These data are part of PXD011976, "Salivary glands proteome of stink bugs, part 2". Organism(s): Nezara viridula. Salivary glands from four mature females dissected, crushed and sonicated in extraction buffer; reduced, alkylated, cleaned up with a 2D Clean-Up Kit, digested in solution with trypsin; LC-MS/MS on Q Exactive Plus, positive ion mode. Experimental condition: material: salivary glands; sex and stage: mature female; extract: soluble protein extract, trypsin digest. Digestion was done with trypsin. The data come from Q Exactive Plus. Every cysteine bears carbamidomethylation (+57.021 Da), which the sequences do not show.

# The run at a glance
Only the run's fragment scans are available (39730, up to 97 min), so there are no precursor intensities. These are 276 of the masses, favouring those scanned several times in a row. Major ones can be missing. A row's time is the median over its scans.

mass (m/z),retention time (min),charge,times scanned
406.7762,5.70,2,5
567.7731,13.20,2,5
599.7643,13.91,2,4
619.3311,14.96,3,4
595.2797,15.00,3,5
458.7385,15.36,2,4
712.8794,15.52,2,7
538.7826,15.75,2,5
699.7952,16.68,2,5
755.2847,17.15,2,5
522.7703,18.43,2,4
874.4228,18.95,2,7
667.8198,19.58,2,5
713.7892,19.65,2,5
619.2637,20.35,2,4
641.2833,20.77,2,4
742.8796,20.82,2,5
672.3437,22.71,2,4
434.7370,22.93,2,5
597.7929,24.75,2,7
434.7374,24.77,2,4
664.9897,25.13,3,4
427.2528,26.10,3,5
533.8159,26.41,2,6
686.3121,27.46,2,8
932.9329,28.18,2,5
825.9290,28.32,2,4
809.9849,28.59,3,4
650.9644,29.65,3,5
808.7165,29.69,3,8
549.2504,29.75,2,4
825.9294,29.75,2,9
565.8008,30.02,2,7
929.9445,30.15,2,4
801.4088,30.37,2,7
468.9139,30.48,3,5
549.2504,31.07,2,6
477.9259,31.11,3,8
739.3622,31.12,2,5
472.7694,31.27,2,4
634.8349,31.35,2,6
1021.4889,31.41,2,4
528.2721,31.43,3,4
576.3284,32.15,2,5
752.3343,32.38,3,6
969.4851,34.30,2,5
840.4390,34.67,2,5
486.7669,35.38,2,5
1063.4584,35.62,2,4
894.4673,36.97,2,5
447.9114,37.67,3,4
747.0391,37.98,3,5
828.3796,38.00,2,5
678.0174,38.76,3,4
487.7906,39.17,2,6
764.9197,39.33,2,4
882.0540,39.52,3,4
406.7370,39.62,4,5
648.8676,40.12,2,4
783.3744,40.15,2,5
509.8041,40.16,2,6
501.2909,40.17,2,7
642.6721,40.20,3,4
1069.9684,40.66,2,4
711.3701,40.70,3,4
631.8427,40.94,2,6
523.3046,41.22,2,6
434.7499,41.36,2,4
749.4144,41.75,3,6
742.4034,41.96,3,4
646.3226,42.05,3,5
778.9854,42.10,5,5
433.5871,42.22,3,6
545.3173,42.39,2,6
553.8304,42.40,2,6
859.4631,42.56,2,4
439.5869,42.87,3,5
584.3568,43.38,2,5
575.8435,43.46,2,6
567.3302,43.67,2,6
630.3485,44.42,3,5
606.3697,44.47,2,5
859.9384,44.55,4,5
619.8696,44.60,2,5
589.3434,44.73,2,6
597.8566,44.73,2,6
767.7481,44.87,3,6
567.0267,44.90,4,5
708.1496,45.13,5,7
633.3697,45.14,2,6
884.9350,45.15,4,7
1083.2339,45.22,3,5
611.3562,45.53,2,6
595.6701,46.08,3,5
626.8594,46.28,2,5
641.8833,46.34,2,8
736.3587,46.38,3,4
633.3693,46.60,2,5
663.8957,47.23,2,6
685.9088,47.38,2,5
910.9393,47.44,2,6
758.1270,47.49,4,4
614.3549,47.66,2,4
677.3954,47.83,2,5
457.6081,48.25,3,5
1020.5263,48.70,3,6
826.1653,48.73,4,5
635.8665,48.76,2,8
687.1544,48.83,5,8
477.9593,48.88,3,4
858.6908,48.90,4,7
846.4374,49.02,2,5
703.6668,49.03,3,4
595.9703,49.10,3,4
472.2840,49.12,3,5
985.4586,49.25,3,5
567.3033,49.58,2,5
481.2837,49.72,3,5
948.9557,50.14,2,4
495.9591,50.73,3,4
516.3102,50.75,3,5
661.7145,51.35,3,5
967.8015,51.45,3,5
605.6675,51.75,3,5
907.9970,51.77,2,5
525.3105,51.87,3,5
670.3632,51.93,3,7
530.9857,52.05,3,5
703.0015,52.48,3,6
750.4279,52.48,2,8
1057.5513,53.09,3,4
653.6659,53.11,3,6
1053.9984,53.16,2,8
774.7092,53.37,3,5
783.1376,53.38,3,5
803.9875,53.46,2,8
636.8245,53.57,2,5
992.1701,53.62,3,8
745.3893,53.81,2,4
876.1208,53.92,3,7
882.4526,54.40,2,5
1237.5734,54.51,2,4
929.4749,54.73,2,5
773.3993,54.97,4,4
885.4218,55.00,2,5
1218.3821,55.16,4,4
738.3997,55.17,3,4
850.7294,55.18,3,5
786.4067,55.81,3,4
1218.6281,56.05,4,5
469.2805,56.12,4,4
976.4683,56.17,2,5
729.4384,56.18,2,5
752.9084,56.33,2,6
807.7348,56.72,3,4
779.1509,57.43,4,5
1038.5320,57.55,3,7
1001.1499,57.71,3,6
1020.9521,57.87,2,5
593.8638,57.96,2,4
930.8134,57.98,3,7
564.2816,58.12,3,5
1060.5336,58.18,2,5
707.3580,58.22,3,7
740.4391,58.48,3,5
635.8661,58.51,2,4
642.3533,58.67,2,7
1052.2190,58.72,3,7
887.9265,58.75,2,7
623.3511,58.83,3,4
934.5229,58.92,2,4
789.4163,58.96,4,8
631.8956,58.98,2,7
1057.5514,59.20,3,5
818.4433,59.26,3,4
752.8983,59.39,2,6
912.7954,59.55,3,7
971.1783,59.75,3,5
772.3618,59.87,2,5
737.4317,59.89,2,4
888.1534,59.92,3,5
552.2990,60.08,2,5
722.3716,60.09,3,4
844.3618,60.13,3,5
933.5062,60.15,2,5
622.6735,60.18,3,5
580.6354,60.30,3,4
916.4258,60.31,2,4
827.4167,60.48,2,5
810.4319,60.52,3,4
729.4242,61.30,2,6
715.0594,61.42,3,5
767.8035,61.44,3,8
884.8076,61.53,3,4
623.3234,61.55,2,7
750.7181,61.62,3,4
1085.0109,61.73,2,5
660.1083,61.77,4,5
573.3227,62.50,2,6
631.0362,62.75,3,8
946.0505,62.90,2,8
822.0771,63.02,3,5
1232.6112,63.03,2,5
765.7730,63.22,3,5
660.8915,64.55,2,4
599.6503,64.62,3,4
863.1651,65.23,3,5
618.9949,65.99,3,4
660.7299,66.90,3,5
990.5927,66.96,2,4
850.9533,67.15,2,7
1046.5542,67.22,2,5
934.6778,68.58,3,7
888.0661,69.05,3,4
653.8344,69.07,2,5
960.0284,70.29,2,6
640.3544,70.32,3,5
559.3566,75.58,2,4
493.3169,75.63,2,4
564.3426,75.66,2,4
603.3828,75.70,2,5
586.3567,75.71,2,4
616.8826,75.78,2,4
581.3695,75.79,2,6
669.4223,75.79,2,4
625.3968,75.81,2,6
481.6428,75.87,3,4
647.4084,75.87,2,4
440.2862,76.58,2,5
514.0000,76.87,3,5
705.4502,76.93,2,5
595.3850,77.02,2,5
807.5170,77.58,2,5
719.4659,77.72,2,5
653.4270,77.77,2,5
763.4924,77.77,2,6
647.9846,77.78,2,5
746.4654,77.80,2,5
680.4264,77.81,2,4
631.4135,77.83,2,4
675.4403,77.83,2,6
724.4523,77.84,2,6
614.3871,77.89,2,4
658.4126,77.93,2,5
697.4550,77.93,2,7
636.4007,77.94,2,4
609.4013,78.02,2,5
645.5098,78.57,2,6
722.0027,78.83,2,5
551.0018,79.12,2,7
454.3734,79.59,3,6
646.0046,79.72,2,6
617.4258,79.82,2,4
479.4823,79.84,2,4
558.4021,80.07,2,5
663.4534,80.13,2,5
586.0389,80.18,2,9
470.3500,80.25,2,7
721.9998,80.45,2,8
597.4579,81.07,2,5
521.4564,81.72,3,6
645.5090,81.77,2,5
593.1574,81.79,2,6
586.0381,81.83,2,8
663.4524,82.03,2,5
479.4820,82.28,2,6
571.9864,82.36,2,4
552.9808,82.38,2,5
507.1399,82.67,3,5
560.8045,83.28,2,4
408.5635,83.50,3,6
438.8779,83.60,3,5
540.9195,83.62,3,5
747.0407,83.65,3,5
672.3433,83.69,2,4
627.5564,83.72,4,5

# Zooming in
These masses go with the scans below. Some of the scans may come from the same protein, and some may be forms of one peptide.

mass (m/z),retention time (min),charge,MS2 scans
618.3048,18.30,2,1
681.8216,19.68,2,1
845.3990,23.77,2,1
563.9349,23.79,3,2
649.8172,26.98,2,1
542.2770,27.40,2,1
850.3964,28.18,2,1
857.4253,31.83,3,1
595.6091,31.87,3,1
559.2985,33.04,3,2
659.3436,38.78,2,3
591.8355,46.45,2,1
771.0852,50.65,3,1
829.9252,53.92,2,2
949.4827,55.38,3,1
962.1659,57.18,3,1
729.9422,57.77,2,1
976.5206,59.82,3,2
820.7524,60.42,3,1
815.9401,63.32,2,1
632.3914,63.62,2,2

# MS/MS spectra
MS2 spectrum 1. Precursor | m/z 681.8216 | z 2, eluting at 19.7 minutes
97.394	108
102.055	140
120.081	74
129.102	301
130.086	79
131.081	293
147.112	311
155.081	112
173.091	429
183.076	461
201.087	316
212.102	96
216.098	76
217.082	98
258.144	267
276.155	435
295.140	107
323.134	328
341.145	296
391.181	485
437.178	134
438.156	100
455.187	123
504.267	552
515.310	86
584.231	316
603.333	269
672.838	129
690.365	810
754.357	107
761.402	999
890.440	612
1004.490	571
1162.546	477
Rank 1: EAGTNEASVLDEK (prob. 0.99)
Fragment matches:
761.402  y7
690.365  y6
890.440  y8
1004.490  y9
504.267  y4
391.181  y3
1162.546  y11
183.076  b2-H2O
276.155  y2
173.091  a2
584.231  b6-H2O
201.087  b2
147.112  y1
129.102  y1-H2O
341.145  b4-H2O
603.333  y5
258.144  y2-H2O
102.055  a1
455.187  b5-H2O
130.086  y1-NH3
216.098  int TN

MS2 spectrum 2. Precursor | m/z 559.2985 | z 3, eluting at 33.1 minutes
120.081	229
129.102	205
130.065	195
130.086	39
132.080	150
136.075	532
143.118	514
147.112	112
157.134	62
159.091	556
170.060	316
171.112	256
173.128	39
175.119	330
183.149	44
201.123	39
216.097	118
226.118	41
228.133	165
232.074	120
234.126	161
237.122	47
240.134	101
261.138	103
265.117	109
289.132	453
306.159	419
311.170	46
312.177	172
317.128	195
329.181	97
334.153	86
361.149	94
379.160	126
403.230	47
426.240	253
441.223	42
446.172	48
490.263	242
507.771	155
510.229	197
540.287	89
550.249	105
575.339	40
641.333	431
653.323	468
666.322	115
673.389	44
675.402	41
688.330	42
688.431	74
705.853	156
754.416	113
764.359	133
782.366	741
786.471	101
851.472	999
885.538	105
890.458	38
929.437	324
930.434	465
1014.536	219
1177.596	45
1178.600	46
Rank 1: AVINTYYPITVEHR (prob. 0.99)
Fragment matches:
851.472  y7
136.075  imm(Y)
143.118  a2
641.333  y5
175.119  y1
171.112  b2
426.240  y7++
1014.536  y8
312.177  y2
507.771  y8++
379.160  int NTY
754.416  y6
329.181  int INT
361.149  int NTY-H2O
540.287  y4
311.170  int INT-H2O
1178.600  y9 M+1
1177.596  y9
441.223  y3
688.330  y11-NH3++
Likely co-fragmented peptide: WFEYSVER/2 at m/z 558.26, with b2 334.153, y3 403.230, y4 490.263, y5 653.323, y6 782.366, y7 929.437

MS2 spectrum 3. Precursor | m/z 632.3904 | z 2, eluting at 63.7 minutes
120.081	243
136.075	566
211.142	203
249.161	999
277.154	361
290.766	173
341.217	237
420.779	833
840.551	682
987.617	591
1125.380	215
Rank 1: YIFPILSALVK (prob. 0.60)
Fragment matches:
249.161  a2
420.779  y8++
840.551  y8
987.617  y9
136.075  imm(Y)
277.154  b2
120.081  imm(F)
211.142  int PI

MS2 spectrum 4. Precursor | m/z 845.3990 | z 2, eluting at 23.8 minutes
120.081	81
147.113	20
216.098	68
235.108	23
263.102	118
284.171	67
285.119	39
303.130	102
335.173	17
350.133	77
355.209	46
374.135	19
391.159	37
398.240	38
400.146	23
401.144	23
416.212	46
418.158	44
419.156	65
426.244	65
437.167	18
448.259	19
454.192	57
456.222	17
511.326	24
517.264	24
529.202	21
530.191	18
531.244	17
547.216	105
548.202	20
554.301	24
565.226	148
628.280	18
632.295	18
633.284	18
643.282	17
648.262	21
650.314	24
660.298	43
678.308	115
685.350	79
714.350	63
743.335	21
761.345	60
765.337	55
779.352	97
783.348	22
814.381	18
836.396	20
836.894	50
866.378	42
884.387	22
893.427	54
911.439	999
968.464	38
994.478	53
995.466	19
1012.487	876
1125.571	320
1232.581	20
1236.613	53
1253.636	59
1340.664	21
Rank 1: FDSSQITPEMQAAHK (prob. 0.99)
Fragment matches:
911.439  y8
1012.487  y9
1125.571  y10
565.226  b5
263.102  b2
678.308  b6
547.216  b5-H2O
303.130  int SSQ
779.352  b7
120.081  imm(F)
685.350  y6
350.133  b3
216.098  int SQ
284.171  y2
426.244  y4
419.156  b4-H2O
714.350  y13++
761.345  b7-H2O
1253.636  y11
893.427  y8-H2O
994.478  y9-H2O
1236.613  y11-NH3
836.894  prec-NH3++
416.212  int SSQI
355.209  y3
418.158  int DSSQ
660.298  b6-H2O
285.119  int SSQ-H2O
554.301  y5
650.314  a6
235.108  a2
1340.664  y12
147.113  y1
836.396  prec-H2O++
548.202  b5-NH3
995.466  y9-NH3
437.167  b4
814.381  y7
456.222  y8++

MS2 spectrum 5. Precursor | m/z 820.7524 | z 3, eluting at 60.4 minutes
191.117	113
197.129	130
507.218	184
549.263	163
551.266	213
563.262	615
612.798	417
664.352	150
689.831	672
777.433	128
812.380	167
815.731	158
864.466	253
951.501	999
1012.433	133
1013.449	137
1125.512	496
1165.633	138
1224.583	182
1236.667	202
Rank 1: EGNPREEEALVATLSSIISSTEK (prob. 0.90)
Fragment matches:
951.501  y9
689.831  b13-H2O++
563.262  b10++
1125.512  b10
612.798  b11++
864.466  y8
551.266  y5
1236.667  y12
1224.583  b11
664.352  y6
1165.633  y11
1012.433  b9
777.433  y7

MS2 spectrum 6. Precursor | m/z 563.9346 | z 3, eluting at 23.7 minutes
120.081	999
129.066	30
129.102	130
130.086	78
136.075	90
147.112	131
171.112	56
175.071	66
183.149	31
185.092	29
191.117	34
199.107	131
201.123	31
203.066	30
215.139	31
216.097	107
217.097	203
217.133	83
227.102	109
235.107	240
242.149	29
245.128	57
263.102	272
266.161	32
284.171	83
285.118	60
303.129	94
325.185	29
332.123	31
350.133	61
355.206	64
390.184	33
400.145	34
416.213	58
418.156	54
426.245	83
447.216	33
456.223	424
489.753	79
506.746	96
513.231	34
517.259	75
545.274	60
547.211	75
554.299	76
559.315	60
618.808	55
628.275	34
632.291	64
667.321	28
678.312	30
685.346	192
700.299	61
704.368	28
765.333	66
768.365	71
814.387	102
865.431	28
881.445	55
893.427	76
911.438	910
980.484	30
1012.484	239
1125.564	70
The same neutral mass as scan 4, in a different charge state and at about the same time. The peaks in common include scan 4's y4, y5, y6, y7, y8, y8++, y9 and y10.
Rank 1: FDSSQITPEMQAAHK (prob. 0.99)
Fragment matches:
120.081  imm(F)
911.438  y8
456.223  y8++
263.102  b2
235.107  a2
1012.484  y9
685.346  y6
199.107  int TP
147.112  y1
129.102  y1-H2O
227.102  int PE
216.097  int SQ
814.387  y7
506.746  y9++
303.129  int SSQ
426.245  y4
284.171  y2
130.086  y1-NH3
893.427  y8-H2O
554.299  y5
547.211  b5-H2O
1125.564  y10
175.071  int SS
355.206  y3
350.133  b3
285.118  int SSQ-H2O
416.213  int SSQI
171.112  int TP-CO
618.808  y11-NH3++
418.156  int DSSQ
628.275  int PEMQAA
447.216  y8-H2O++
266.161  y2-H2O
215.139  int IT
332.123  b3-H2O
678.312  b6
203.066  int DS
242.149  int QI

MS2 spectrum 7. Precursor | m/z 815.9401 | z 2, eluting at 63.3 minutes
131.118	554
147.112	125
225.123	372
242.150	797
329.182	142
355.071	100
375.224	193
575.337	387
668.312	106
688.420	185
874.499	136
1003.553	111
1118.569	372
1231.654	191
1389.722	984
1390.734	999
Rank 1: LQSALDEWLSIIDK (prob. 0.99)
Fragment matches:
1390.734  y12 M+1
1389.722  y12
242.150  b2
575.337  y5
225.123  b2-NH3
1118.569  y9
375.224  y3
1231.654  y10
688.420  y6
329.182  b3
874.499  y7
147.112  y1
1003.553  y8

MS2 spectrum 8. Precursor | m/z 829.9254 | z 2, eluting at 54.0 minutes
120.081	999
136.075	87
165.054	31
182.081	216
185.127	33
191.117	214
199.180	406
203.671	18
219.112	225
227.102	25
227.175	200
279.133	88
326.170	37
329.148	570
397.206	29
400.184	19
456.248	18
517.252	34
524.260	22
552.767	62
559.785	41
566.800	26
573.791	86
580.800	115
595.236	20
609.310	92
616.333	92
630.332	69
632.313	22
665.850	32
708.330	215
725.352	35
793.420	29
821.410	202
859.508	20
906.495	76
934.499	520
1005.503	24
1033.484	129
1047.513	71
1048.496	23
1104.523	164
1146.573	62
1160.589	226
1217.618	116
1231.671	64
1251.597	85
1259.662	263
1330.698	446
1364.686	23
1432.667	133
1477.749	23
Rank 1: ILGGDLDHLPEVAFY (prob. 0.99)
Fragment matches:
120.081  imm(F)
329.148  y2
934.499  b9
1330.698  b13
199.180  a2
1259.662  b12
1160.589  b11
219.112  int AF
182.081  y1
191.117  int AF-CO
821.410  b8
227.175  b2
1432.667  y13
580.800  b11++
136.075  imm(Y)
906.495  a9
630.332  b12++
1231.671  a12
326.170  int PEV
725.352  y6
665.850  b13++
397.206  int PEVA
793.420  a8
227.102  int PE
1477.749  b14
400.184  y3
456.248  b5

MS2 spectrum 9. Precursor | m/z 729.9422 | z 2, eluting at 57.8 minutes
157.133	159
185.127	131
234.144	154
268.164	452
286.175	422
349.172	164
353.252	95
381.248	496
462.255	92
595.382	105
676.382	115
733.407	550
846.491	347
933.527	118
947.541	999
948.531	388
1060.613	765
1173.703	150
Rank 1: ALTILTLGTLIDSK (prob. 0.99)
Fragment matches:
947.541  y9
1060.613  y10
733.407  y7
381.248  b4-H2O
268.164  b3-H2O
286.175  b3
846.491  y8
349.172  y3
157.133  a2
234.144  y2
1173.703  y11
185.127  b2
676.382  y6
595.382  b6-H2O
462.255  y4

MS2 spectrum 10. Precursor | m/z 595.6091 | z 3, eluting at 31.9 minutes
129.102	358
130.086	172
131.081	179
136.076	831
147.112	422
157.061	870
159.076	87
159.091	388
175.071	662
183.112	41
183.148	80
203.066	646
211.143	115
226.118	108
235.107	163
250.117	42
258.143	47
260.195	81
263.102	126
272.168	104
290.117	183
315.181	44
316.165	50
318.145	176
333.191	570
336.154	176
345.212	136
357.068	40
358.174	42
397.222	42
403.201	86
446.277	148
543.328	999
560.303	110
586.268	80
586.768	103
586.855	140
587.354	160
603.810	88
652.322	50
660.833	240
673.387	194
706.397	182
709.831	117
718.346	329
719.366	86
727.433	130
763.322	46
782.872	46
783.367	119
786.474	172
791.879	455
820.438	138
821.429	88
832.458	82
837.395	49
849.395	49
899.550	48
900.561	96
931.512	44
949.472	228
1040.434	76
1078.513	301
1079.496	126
Rank 1: SDFDNKEENYPLWK (prob. 0.99)
Fragment matches:
543.328  y4
136.076  imm(Y)
175.071  a2
203.066  b2
333.191  y2
791.879  y12++
147.112  y1
159.091  imm(W)
129.102  y1-H2O
718.346  y11++
1078.513  y8
660.833  y10++
949.472  y7
706.397  y5
130.086  y1-NH3
235.107  int DF-CO
446.277  y3
820.438  y6
263.102  int DF
783.367  y12-NH3++
709.831  y11-NH3++
211.143  int PL
272.168  y4++
603.810  y9++
183.148  int PL-CO
652.322  y10-NH3++
316.165  y2-NH3
849.395  y13++
258.143  int KE
782.872  y12-H2O++
315.181  y2-H2O
358.174  int DNK
397.222  int PLW

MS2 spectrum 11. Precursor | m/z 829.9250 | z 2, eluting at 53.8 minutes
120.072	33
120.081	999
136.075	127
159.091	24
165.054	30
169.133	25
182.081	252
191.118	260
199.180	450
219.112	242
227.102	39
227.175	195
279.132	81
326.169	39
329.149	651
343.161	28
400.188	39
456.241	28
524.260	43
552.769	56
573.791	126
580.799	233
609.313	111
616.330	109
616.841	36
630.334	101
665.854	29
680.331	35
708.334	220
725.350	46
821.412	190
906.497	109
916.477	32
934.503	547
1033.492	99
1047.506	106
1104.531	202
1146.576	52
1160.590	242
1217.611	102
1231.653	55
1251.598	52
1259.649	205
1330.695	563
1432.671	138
The same precursor as scan 8 and at about the same time. Recurring here: that scan's b12++, b13, b13++, y1, y2, y3, y6 and y13.
Rank 1: ILGGDLDHLPEVAFY (prob. 0.99)
Fragment matches:
120.081  imm(F)
329.149  y2
1330.695  b13
934.503  b9
199.180  a2
191.118  int AF-CO
182.081  y1
1160.590  b11
219.112  int AF
580.799  b11++
1259.649  b12
227.175  b2
821.412  b8
1432.671  y13
136.075  imm(Y)
906.497  a9
630.334  b12++
725.350  y6
326.169  int PEV
400.188  y3
227.102  int PE
916.477  b9-H2O
665.854  b13++
343.161  int LGGD
456.241  b5

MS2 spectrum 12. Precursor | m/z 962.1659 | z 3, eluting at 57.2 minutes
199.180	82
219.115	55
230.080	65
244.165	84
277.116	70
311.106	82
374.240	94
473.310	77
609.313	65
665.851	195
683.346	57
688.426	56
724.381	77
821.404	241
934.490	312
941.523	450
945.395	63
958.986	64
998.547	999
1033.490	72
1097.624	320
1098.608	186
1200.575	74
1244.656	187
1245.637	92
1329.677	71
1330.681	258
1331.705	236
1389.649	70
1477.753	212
Against scan 8, this peptide measures about 1225.64 Da heavier. Recurring here: that scan's b8, b9, b13, b13++ and b14.
Rank 1: ILGGDLDHLPEVAFYM(ox)VGPIEEVVQK (prob. 0.90)
Fragment matches:
998.547  y9
941.523  y8
1097.624  y10
934.490  b9
1330.681  b13
821.404  b8
1477.753  b14
665.851  b13++
1244.656  y11
374.240  y3
199.180  a2
311.106  int YM(ox)
473.310  y4
1329.677  y24++

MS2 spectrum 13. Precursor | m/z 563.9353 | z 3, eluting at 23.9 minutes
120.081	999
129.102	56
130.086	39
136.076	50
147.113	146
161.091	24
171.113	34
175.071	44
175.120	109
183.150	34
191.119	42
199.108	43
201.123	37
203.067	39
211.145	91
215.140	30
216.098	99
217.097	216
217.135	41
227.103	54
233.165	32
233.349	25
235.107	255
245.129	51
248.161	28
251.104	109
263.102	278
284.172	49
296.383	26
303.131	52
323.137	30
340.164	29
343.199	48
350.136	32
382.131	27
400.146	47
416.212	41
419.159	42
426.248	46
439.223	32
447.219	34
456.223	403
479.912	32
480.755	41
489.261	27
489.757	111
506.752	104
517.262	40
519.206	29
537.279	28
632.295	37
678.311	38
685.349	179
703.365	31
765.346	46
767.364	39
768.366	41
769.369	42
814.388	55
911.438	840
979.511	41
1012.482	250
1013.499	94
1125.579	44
Same neutral mass as scan 4, in a different charge state and at about the same time. Recurring here: that scan's y2, y4, y6, y7, y8, y8++, y9 and y10.
Rank 1: FDSSQITPEMQAAHK (prob. 0.99)
Fragment matches:
120.081  imm(F)
911.438  y8
456.223  y8++
263.102  b2
235.107  a2
1012.482  y9
685.349  y6
147.113  y1
506.752  y9++
216.098  int SQ
129.102  y1-H2O
814.388  y7
227.103  int PE
303.131  int SSQ
284.172  y2
343.199  int QIT
426.248  y4
1125.579  y10
175.071  int SS
199.108  int TP
419.159  b4-H2O
416.212  int SSQI
203.067  int DS
130.086  y1-NH3
678.311  b6
447.219  y8-H2O++
171.113  int TP-CO
350.136  b3
215.140  int IT
537.279  y5-NH3

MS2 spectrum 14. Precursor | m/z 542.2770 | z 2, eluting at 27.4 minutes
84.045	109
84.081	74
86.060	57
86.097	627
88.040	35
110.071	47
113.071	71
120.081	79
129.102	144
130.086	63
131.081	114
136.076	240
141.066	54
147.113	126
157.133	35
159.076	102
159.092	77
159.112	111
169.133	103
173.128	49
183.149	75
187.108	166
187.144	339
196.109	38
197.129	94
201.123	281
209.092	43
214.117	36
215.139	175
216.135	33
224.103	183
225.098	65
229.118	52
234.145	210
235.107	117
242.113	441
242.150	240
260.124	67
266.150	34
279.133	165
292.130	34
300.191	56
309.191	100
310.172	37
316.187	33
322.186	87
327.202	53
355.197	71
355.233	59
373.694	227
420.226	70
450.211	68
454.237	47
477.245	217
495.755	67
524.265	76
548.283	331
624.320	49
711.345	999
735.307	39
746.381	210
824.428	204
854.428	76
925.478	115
Rank 1: GTTIYAGWSK (prob. 0.99)
Fragment matches:
711.345  y6
86.097  imm(L/I)
242.113  b3-H2O
187.144  int TI-CO
548.283  y5
136.076  imm(Y)
477.245  y4
234.145  y2
824.428  y7
215.139  int TI
129.102  y1-H2O
147.113  y1
235.107  int YA
925.478  y8
131.081  a2
159.076  b2
197.129  int TI-H2O
159.092  imm(W)
84.081  imm(K-NH3)
355.197  b4-H2O
420.226  y3
260.124  b3
130.086  y1-NH3
141.066  b2-H2O
454.237  y8-H2O++
292.130  int YAG
216.135  y2-H2O
316.187  int TTI

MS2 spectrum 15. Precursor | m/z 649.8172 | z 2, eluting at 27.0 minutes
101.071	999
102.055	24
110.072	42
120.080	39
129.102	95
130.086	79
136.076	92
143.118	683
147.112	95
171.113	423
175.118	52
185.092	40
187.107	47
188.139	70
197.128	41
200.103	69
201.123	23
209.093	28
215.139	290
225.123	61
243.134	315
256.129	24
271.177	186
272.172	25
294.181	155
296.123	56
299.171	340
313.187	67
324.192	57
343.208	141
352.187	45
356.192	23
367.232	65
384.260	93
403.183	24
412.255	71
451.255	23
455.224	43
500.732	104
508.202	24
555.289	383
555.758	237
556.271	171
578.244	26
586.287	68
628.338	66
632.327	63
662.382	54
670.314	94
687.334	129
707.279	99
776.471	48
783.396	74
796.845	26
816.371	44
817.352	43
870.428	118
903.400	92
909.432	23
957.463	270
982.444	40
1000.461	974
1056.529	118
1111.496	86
Rank 1: GLQPSETYEFK (prob. 0.99)
Fragment matches:
101.071  imm(Q)
1000.461  y8
143.118  a2
171.113  b2
299.171  b3
555.758  y9-H2O++
271.177  a3
294.181  y2
687.334  y5
500.732  y8++
147.112  y1
129.102  y1-H2O
670.314  y5-NH3
903.400  y7
136.076  imm(Y)
1111.496  y9-NH3
130.086  y1-NH3
586.287  y4
816.371  y6
185.092  int PS
982.444  y8-H2O
120.080  imm(F)
578.244  int PSETY
102.055  imm(E)

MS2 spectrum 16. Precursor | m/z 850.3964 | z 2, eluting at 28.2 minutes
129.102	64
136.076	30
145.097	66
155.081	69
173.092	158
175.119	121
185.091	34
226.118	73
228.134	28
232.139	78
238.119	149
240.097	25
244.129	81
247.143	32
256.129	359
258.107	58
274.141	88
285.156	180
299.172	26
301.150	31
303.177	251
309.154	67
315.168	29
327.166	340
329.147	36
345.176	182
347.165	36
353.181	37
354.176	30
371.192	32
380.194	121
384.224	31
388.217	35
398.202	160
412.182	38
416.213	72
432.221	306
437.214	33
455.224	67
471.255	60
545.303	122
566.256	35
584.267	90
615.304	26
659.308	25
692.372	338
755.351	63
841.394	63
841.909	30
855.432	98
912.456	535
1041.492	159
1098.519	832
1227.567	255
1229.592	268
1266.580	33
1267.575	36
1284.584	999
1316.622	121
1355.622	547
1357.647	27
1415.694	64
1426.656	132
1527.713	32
Rank 1: ATTAAGEGEGYFIEQR (prob. 0.99)
Fragment matches:
1284.584  y11
1098.519  y9
1355.622  y12
912.456  y7
256.129  b3-H2O
327.166  b4-H2O
692.372  y5
432.221  y3
1227.567  y10
303.177  y2
345.176  b4
398.202  b5-H2O
1041.492  y8
173.092  b2
1426.656  y13
545.303  y4
175.119  y1
855.432  y6
584.267  b7-H2O
274.141  b3
244.129  int TAA
226.118  int TAA-H2O
416.213  b5
155.081  b2-H2O
455.224  b6-H2O
145.097  a2
755.351  y14-H2O++
841.394  prec-H2O++
258.107  int EQ
353.181  int IEQ-H2O
1267.575  y11-H2O M+1
329.147  int AAGE
388.217  a5
1266.580  y11-H2O
371.192  int IEQ
1527.713  y14
301.150  int TAAG
136.076  imm(Y)
240.097  int EQ-H2O

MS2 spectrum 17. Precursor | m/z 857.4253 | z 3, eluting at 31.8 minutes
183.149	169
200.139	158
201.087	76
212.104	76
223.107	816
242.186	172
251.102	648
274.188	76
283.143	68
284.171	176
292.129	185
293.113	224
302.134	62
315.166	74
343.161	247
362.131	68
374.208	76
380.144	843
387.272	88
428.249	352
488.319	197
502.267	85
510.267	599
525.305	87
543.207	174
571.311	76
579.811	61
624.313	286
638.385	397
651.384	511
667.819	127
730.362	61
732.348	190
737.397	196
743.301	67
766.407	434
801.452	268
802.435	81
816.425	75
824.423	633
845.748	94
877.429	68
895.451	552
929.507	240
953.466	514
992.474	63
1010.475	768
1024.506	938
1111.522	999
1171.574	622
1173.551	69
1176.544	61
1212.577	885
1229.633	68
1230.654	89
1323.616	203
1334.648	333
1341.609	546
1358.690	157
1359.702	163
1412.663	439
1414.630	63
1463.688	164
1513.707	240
Rank 1: IKGEPIYQQTAETTDEDYTIVR (prob. 0.99)
Fragment matches:
1111.522  y9
1212.577  y10
380.144  int DYT
1010.475  y8
895.451  y7
1341.609  y11
651.384  y5
1412.663  y12
766.407  y6
638.385  b6
428.249  b4
801.452  b7
1513.707  y13
929.507  b8
1323.616  y11-H2O
488.319  y4
292.129  int YQ
242.186  b2
1359.702  b12 M+1
1358.690  b12
387.272  y3
525.305  b5
502.267  int PIYQ
201.087  int AE
274.188  y2
374.208  int PIY
315.166  int KGE
362.131  int DYT-H2O
1229.633  b11
877.429  y7-H2O
992.474  y8-H2O
302.134  int TAE
579.811  b10++

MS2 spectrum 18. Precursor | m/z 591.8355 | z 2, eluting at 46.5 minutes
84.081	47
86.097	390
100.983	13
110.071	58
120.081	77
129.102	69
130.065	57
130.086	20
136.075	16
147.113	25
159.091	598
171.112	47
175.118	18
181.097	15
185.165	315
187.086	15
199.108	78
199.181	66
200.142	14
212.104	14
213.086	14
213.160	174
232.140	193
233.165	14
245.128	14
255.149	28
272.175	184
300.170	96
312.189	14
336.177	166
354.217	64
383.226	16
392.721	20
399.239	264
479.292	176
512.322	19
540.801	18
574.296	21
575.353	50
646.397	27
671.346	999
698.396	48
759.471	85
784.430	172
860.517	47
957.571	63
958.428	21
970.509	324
Rank 1: VLWLPNIDGR (prob. 0.99)
Fragment matches:
671.346  y6
159.091  imm(W)
86.097  imm(L/I)
970.509  y8
185.165  a2
399.239  b3
232.140  y2
272.175  int LW-CO
213.160  b2
784.430  y7
336.177  y6++
300.170  int LW
574.296  y5
392.721  y7++
512.322  b4
175.118  y1
212.104  int PN

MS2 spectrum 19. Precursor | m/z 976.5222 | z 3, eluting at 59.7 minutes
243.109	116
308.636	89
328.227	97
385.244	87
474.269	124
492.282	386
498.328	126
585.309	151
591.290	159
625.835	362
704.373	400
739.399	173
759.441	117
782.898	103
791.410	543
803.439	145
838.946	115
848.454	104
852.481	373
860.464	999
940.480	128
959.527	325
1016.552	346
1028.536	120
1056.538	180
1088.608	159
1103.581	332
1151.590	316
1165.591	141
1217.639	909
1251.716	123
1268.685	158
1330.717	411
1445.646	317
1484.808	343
Rank 1: unidentified

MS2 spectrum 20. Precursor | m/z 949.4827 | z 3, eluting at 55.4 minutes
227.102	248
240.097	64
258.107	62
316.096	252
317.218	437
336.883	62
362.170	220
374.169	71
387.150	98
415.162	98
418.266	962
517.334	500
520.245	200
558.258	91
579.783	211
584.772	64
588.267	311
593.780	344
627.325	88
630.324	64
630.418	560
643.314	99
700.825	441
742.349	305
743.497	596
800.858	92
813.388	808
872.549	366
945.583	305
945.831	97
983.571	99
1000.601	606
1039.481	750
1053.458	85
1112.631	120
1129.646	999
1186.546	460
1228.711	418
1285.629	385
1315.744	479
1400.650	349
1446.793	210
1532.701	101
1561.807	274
Rank 1: FASIHADAPEFVDMSVEQEILVTGIK (prob. 0.99)
Fragment matches:
1129.646  y10
418.266  y4
813.388  b8
1039.481  b10
1000.601  y9
743.497  y7
630.418  y6
517.334  y5
1315.744  y12
1186.546  b11
700.825  b13++
317.218  y3
1228.711  y11
1285.629  b12
872.549  y8
1400.650  b13
593.780  b11++
588.267  int PEFVD
742.349  b7
1561.807  y14
227.102  int PE
362.170  int FVD
1446.793  y13
520.245  b10++
1112.631  y10-NH3
643.314  b12++
983.571  y9-NH3
387.150  int EQE
800.858  b15-H2O++
627.325  b6
374.169  int PEF
240.097  int EQ-H2O
584.772  b11-H2O++
258.107  int EQ

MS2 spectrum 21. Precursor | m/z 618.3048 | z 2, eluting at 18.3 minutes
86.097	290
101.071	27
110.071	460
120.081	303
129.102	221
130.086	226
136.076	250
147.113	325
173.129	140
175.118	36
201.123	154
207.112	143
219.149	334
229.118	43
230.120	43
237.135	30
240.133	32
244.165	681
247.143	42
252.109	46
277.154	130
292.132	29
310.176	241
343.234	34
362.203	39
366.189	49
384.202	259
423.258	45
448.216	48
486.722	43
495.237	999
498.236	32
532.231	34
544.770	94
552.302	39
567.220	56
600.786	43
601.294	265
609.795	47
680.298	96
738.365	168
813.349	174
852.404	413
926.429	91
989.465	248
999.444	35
Rank 1: FVHNGEELYK (prob. 0.99)
Fragment matches:
495.237  y8++
110.071  imm(H)
852.404  y7
219.149  a2
147.113  y1
120.081  imm(F)
86.097  imm(L/I)
384.202  b3
136.076  imm(Y)
989.465  y8
310.176  y2
130.086  y1-NH3
129.102  y1-H2O
813.349  b7
738.365  y6
277.154  int LY
544.770  y9++
926.429  b8
366.189  b3-H2O
609.795  prec-NH3++
252.109  int HN
423.258  y3
486.722  y8-NH3++
247.143  b2
552.302  y4
237.135  int VH

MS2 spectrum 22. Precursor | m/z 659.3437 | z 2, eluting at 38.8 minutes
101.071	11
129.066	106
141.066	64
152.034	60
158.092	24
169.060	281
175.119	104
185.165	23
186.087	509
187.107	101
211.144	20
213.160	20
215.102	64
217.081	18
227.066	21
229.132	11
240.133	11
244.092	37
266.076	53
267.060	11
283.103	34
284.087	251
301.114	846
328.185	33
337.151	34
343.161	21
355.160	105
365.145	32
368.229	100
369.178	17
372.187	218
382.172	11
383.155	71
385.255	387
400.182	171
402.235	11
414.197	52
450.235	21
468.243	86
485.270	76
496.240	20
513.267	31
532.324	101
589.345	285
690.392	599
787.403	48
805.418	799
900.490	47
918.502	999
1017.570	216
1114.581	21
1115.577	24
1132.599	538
Rank 1: GQDVLDTGFPIR (prob. 0.99)
Fragment matches:
918.502  y8
301.114  b3
805.418  y7
690.392  y6
1132.599  y10
186.087  b2
385.255  y3
589.345  y5
169.060  b2-NH3
284.087  b3-NH3
372.187  a4
1017.570  y9
400.182  b4
175.119  y1
187.107  int DV-CO
532.324  y4
368.229  y3-NH3
485.270  a5
383.155  b4-NH3
215.102  int DV
787.403  y7-H2O
900.490  y8-H2O
244.092  int QD
283.103  b3-H2O
328.185  int DVL
513.267  b5
1115.577  y10-NH3
158.092  a2
185.165  int VL-CO
343.161  int QDV
1114.581  y10-H2O
213.160  int VL
211.144  int PI
496.240  b5-NH3
217.081  int DT
382.172  b4-H2O
101.071  imm(Q)

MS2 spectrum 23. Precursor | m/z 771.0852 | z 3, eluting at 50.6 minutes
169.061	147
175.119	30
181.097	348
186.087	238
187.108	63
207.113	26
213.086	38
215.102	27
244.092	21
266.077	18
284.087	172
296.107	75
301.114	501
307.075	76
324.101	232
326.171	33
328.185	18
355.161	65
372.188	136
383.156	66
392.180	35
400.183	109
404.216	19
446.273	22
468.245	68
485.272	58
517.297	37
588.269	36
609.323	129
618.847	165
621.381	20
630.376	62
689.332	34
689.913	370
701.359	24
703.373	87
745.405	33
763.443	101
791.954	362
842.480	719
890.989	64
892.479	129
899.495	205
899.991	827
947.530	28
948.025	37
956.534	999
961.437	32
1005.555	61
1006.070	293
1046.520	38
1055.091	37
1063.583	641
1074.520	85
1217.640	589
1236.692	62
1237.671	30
Against scan 22, the neutral mass is about 993.56 Da heavier. The peaks in common include scan 22's b2, b3, b4 and y1.
Rank 1: GQDVLDTGFPIRIPVGAETLGR (prob. 0.99)
Fragment matches:
956.534  y18++
899.991  y17++
842.480  y16++
1063.583  y20++
301.114  b3
689.913  y13++
791.954  y15++
1006.070  y19++
186.087  b2
899.495  y9
284.087  b3-NH3
169.061  b2-NH3
372.188  a4
400.183  b4
763.443  y14++
703.373  y7
383.156  b4-NH3
890.989  y17-H2O++
187.108  int DV-CO
948.025  y18-NH3++
175.119  y1
947.530  y18-H2O++
215.102  int DV
446.273  y4
244.092  int QD
328.185  int DVL

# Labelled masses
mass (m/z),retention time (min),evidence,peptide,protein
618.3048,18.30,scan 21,FVHNGEELYK,Uncharacterized protein (A0A9P0H8V3)
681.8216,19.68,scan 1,EAGTNEASVLDEK,Elongator complex protein 1 (A0A9P0HTT9)
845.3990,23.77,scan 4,FDSSQITPEMQAAHK,Uncharacterized protein (A0A9P0H8V3)
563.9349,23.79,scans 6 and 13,FDSSQITPEMQAAHK,Uncharacterized protein (A0A9P0H8V3)
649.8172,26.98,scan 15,GLQPSETYEFK,Neuroglian (A0A9P0EAJ8)
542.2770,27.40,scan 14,GTTIYAGWSK,Uncharacterized protein (A0A9P0H8V3)
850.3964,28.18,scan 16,ATTAAGEGEGYFIEQR,Neuroglian (A0A9P0EAJ8)
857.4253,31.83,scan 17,IKGEPIYQQTAETTDEDYTIVR,Neuroglian (A0A9P0EAJ8)
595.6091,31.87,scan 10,SDFDNKEENYPLWK,Uncharacterized protein (A0A9P0H8V3)
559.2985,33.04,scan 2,AVINTYYPITVEHR,Uncharacterized protein (A0A9P0H8V3)
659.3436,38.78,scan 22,GQDVLDTGFPIR,ATP synthase subunit beta (A0A9P0MNF0)
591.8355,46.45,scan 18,VLWLPNIDGR,Neuroglian (A0A9P0EAJ8)
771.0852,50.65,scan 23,GQDVLDTGFPIRIPVGAETLGR,ATP synthase subunit beta (A0A9P0MNF0)
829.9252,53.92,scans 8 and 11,ILGGDLDHLPEVAFY,ATP synthase subunit beta (A0A9P0MNF0)
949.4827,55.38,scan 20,FASIHADAPEFVDMSVEQEILVTGIK,ATP synthase subunit beta (A0A9P0MNF0)
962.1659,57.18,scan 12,ILGGDLDHLPEVAFYM(ox)VGPIEEVVQK,ATP synthase subunit beta (A0A9P0MNF0)
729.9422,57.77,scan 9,ALTILTLGTLIDSK,Elongator complex protein 1 (A0A9P0HTT9)
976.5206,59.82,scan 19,unknown,-
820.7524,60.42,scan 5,EGNPREEEALVATLSSIISSTEK,Elongator complex protein 1 (A0A9P0HTT9)
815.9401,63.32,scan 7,LQSALDEWLSIIDK,Elongator complex protein 1 (A0A9P0HTT9)
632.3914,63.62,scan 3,YIFPILSALVK (uncertain),"Elongator complex protein 1 (A0A9P0HTT9), if the peptide is right"

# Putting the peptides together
- Scans 1, 5, 7 and 9: 4 peptides of Elongator complex protein 1 (NEZAVI_LOCUS15660, A0A9P0HTT9). These scans cover residues 662-675, 1115-1137, 1161-1174 and 1183-1195 of its 1215 residues. Scan 3 may belong here too.
- Scans 2, 4, 6, 10, 13, 14 and 21: 5 peptides of Uncharacterized protein (NEZAVI_LOCUS7506, A0A9P0H8V3). These scans cover residues 190-203, 216-249 and 261-275 of its 316 residues.
- Scans 8, 11, 12, 20, 22 and 23: 5 peptides of ATP synthase subunit beta (NEZAVI_LOCUS8503, A0A9P0MNF0). These scans cover residues 111-132, 152-177 and 483-508 of its 517 residues.
- Scans 15, 16, 17 and 18: 4 peptides of Neuroglian (NEZAVI_LOCUS4484, A0A9P0EAJ8). These scans cover residues 991-1006, 1036-1045 and 1056-1088 of its 1249 residues.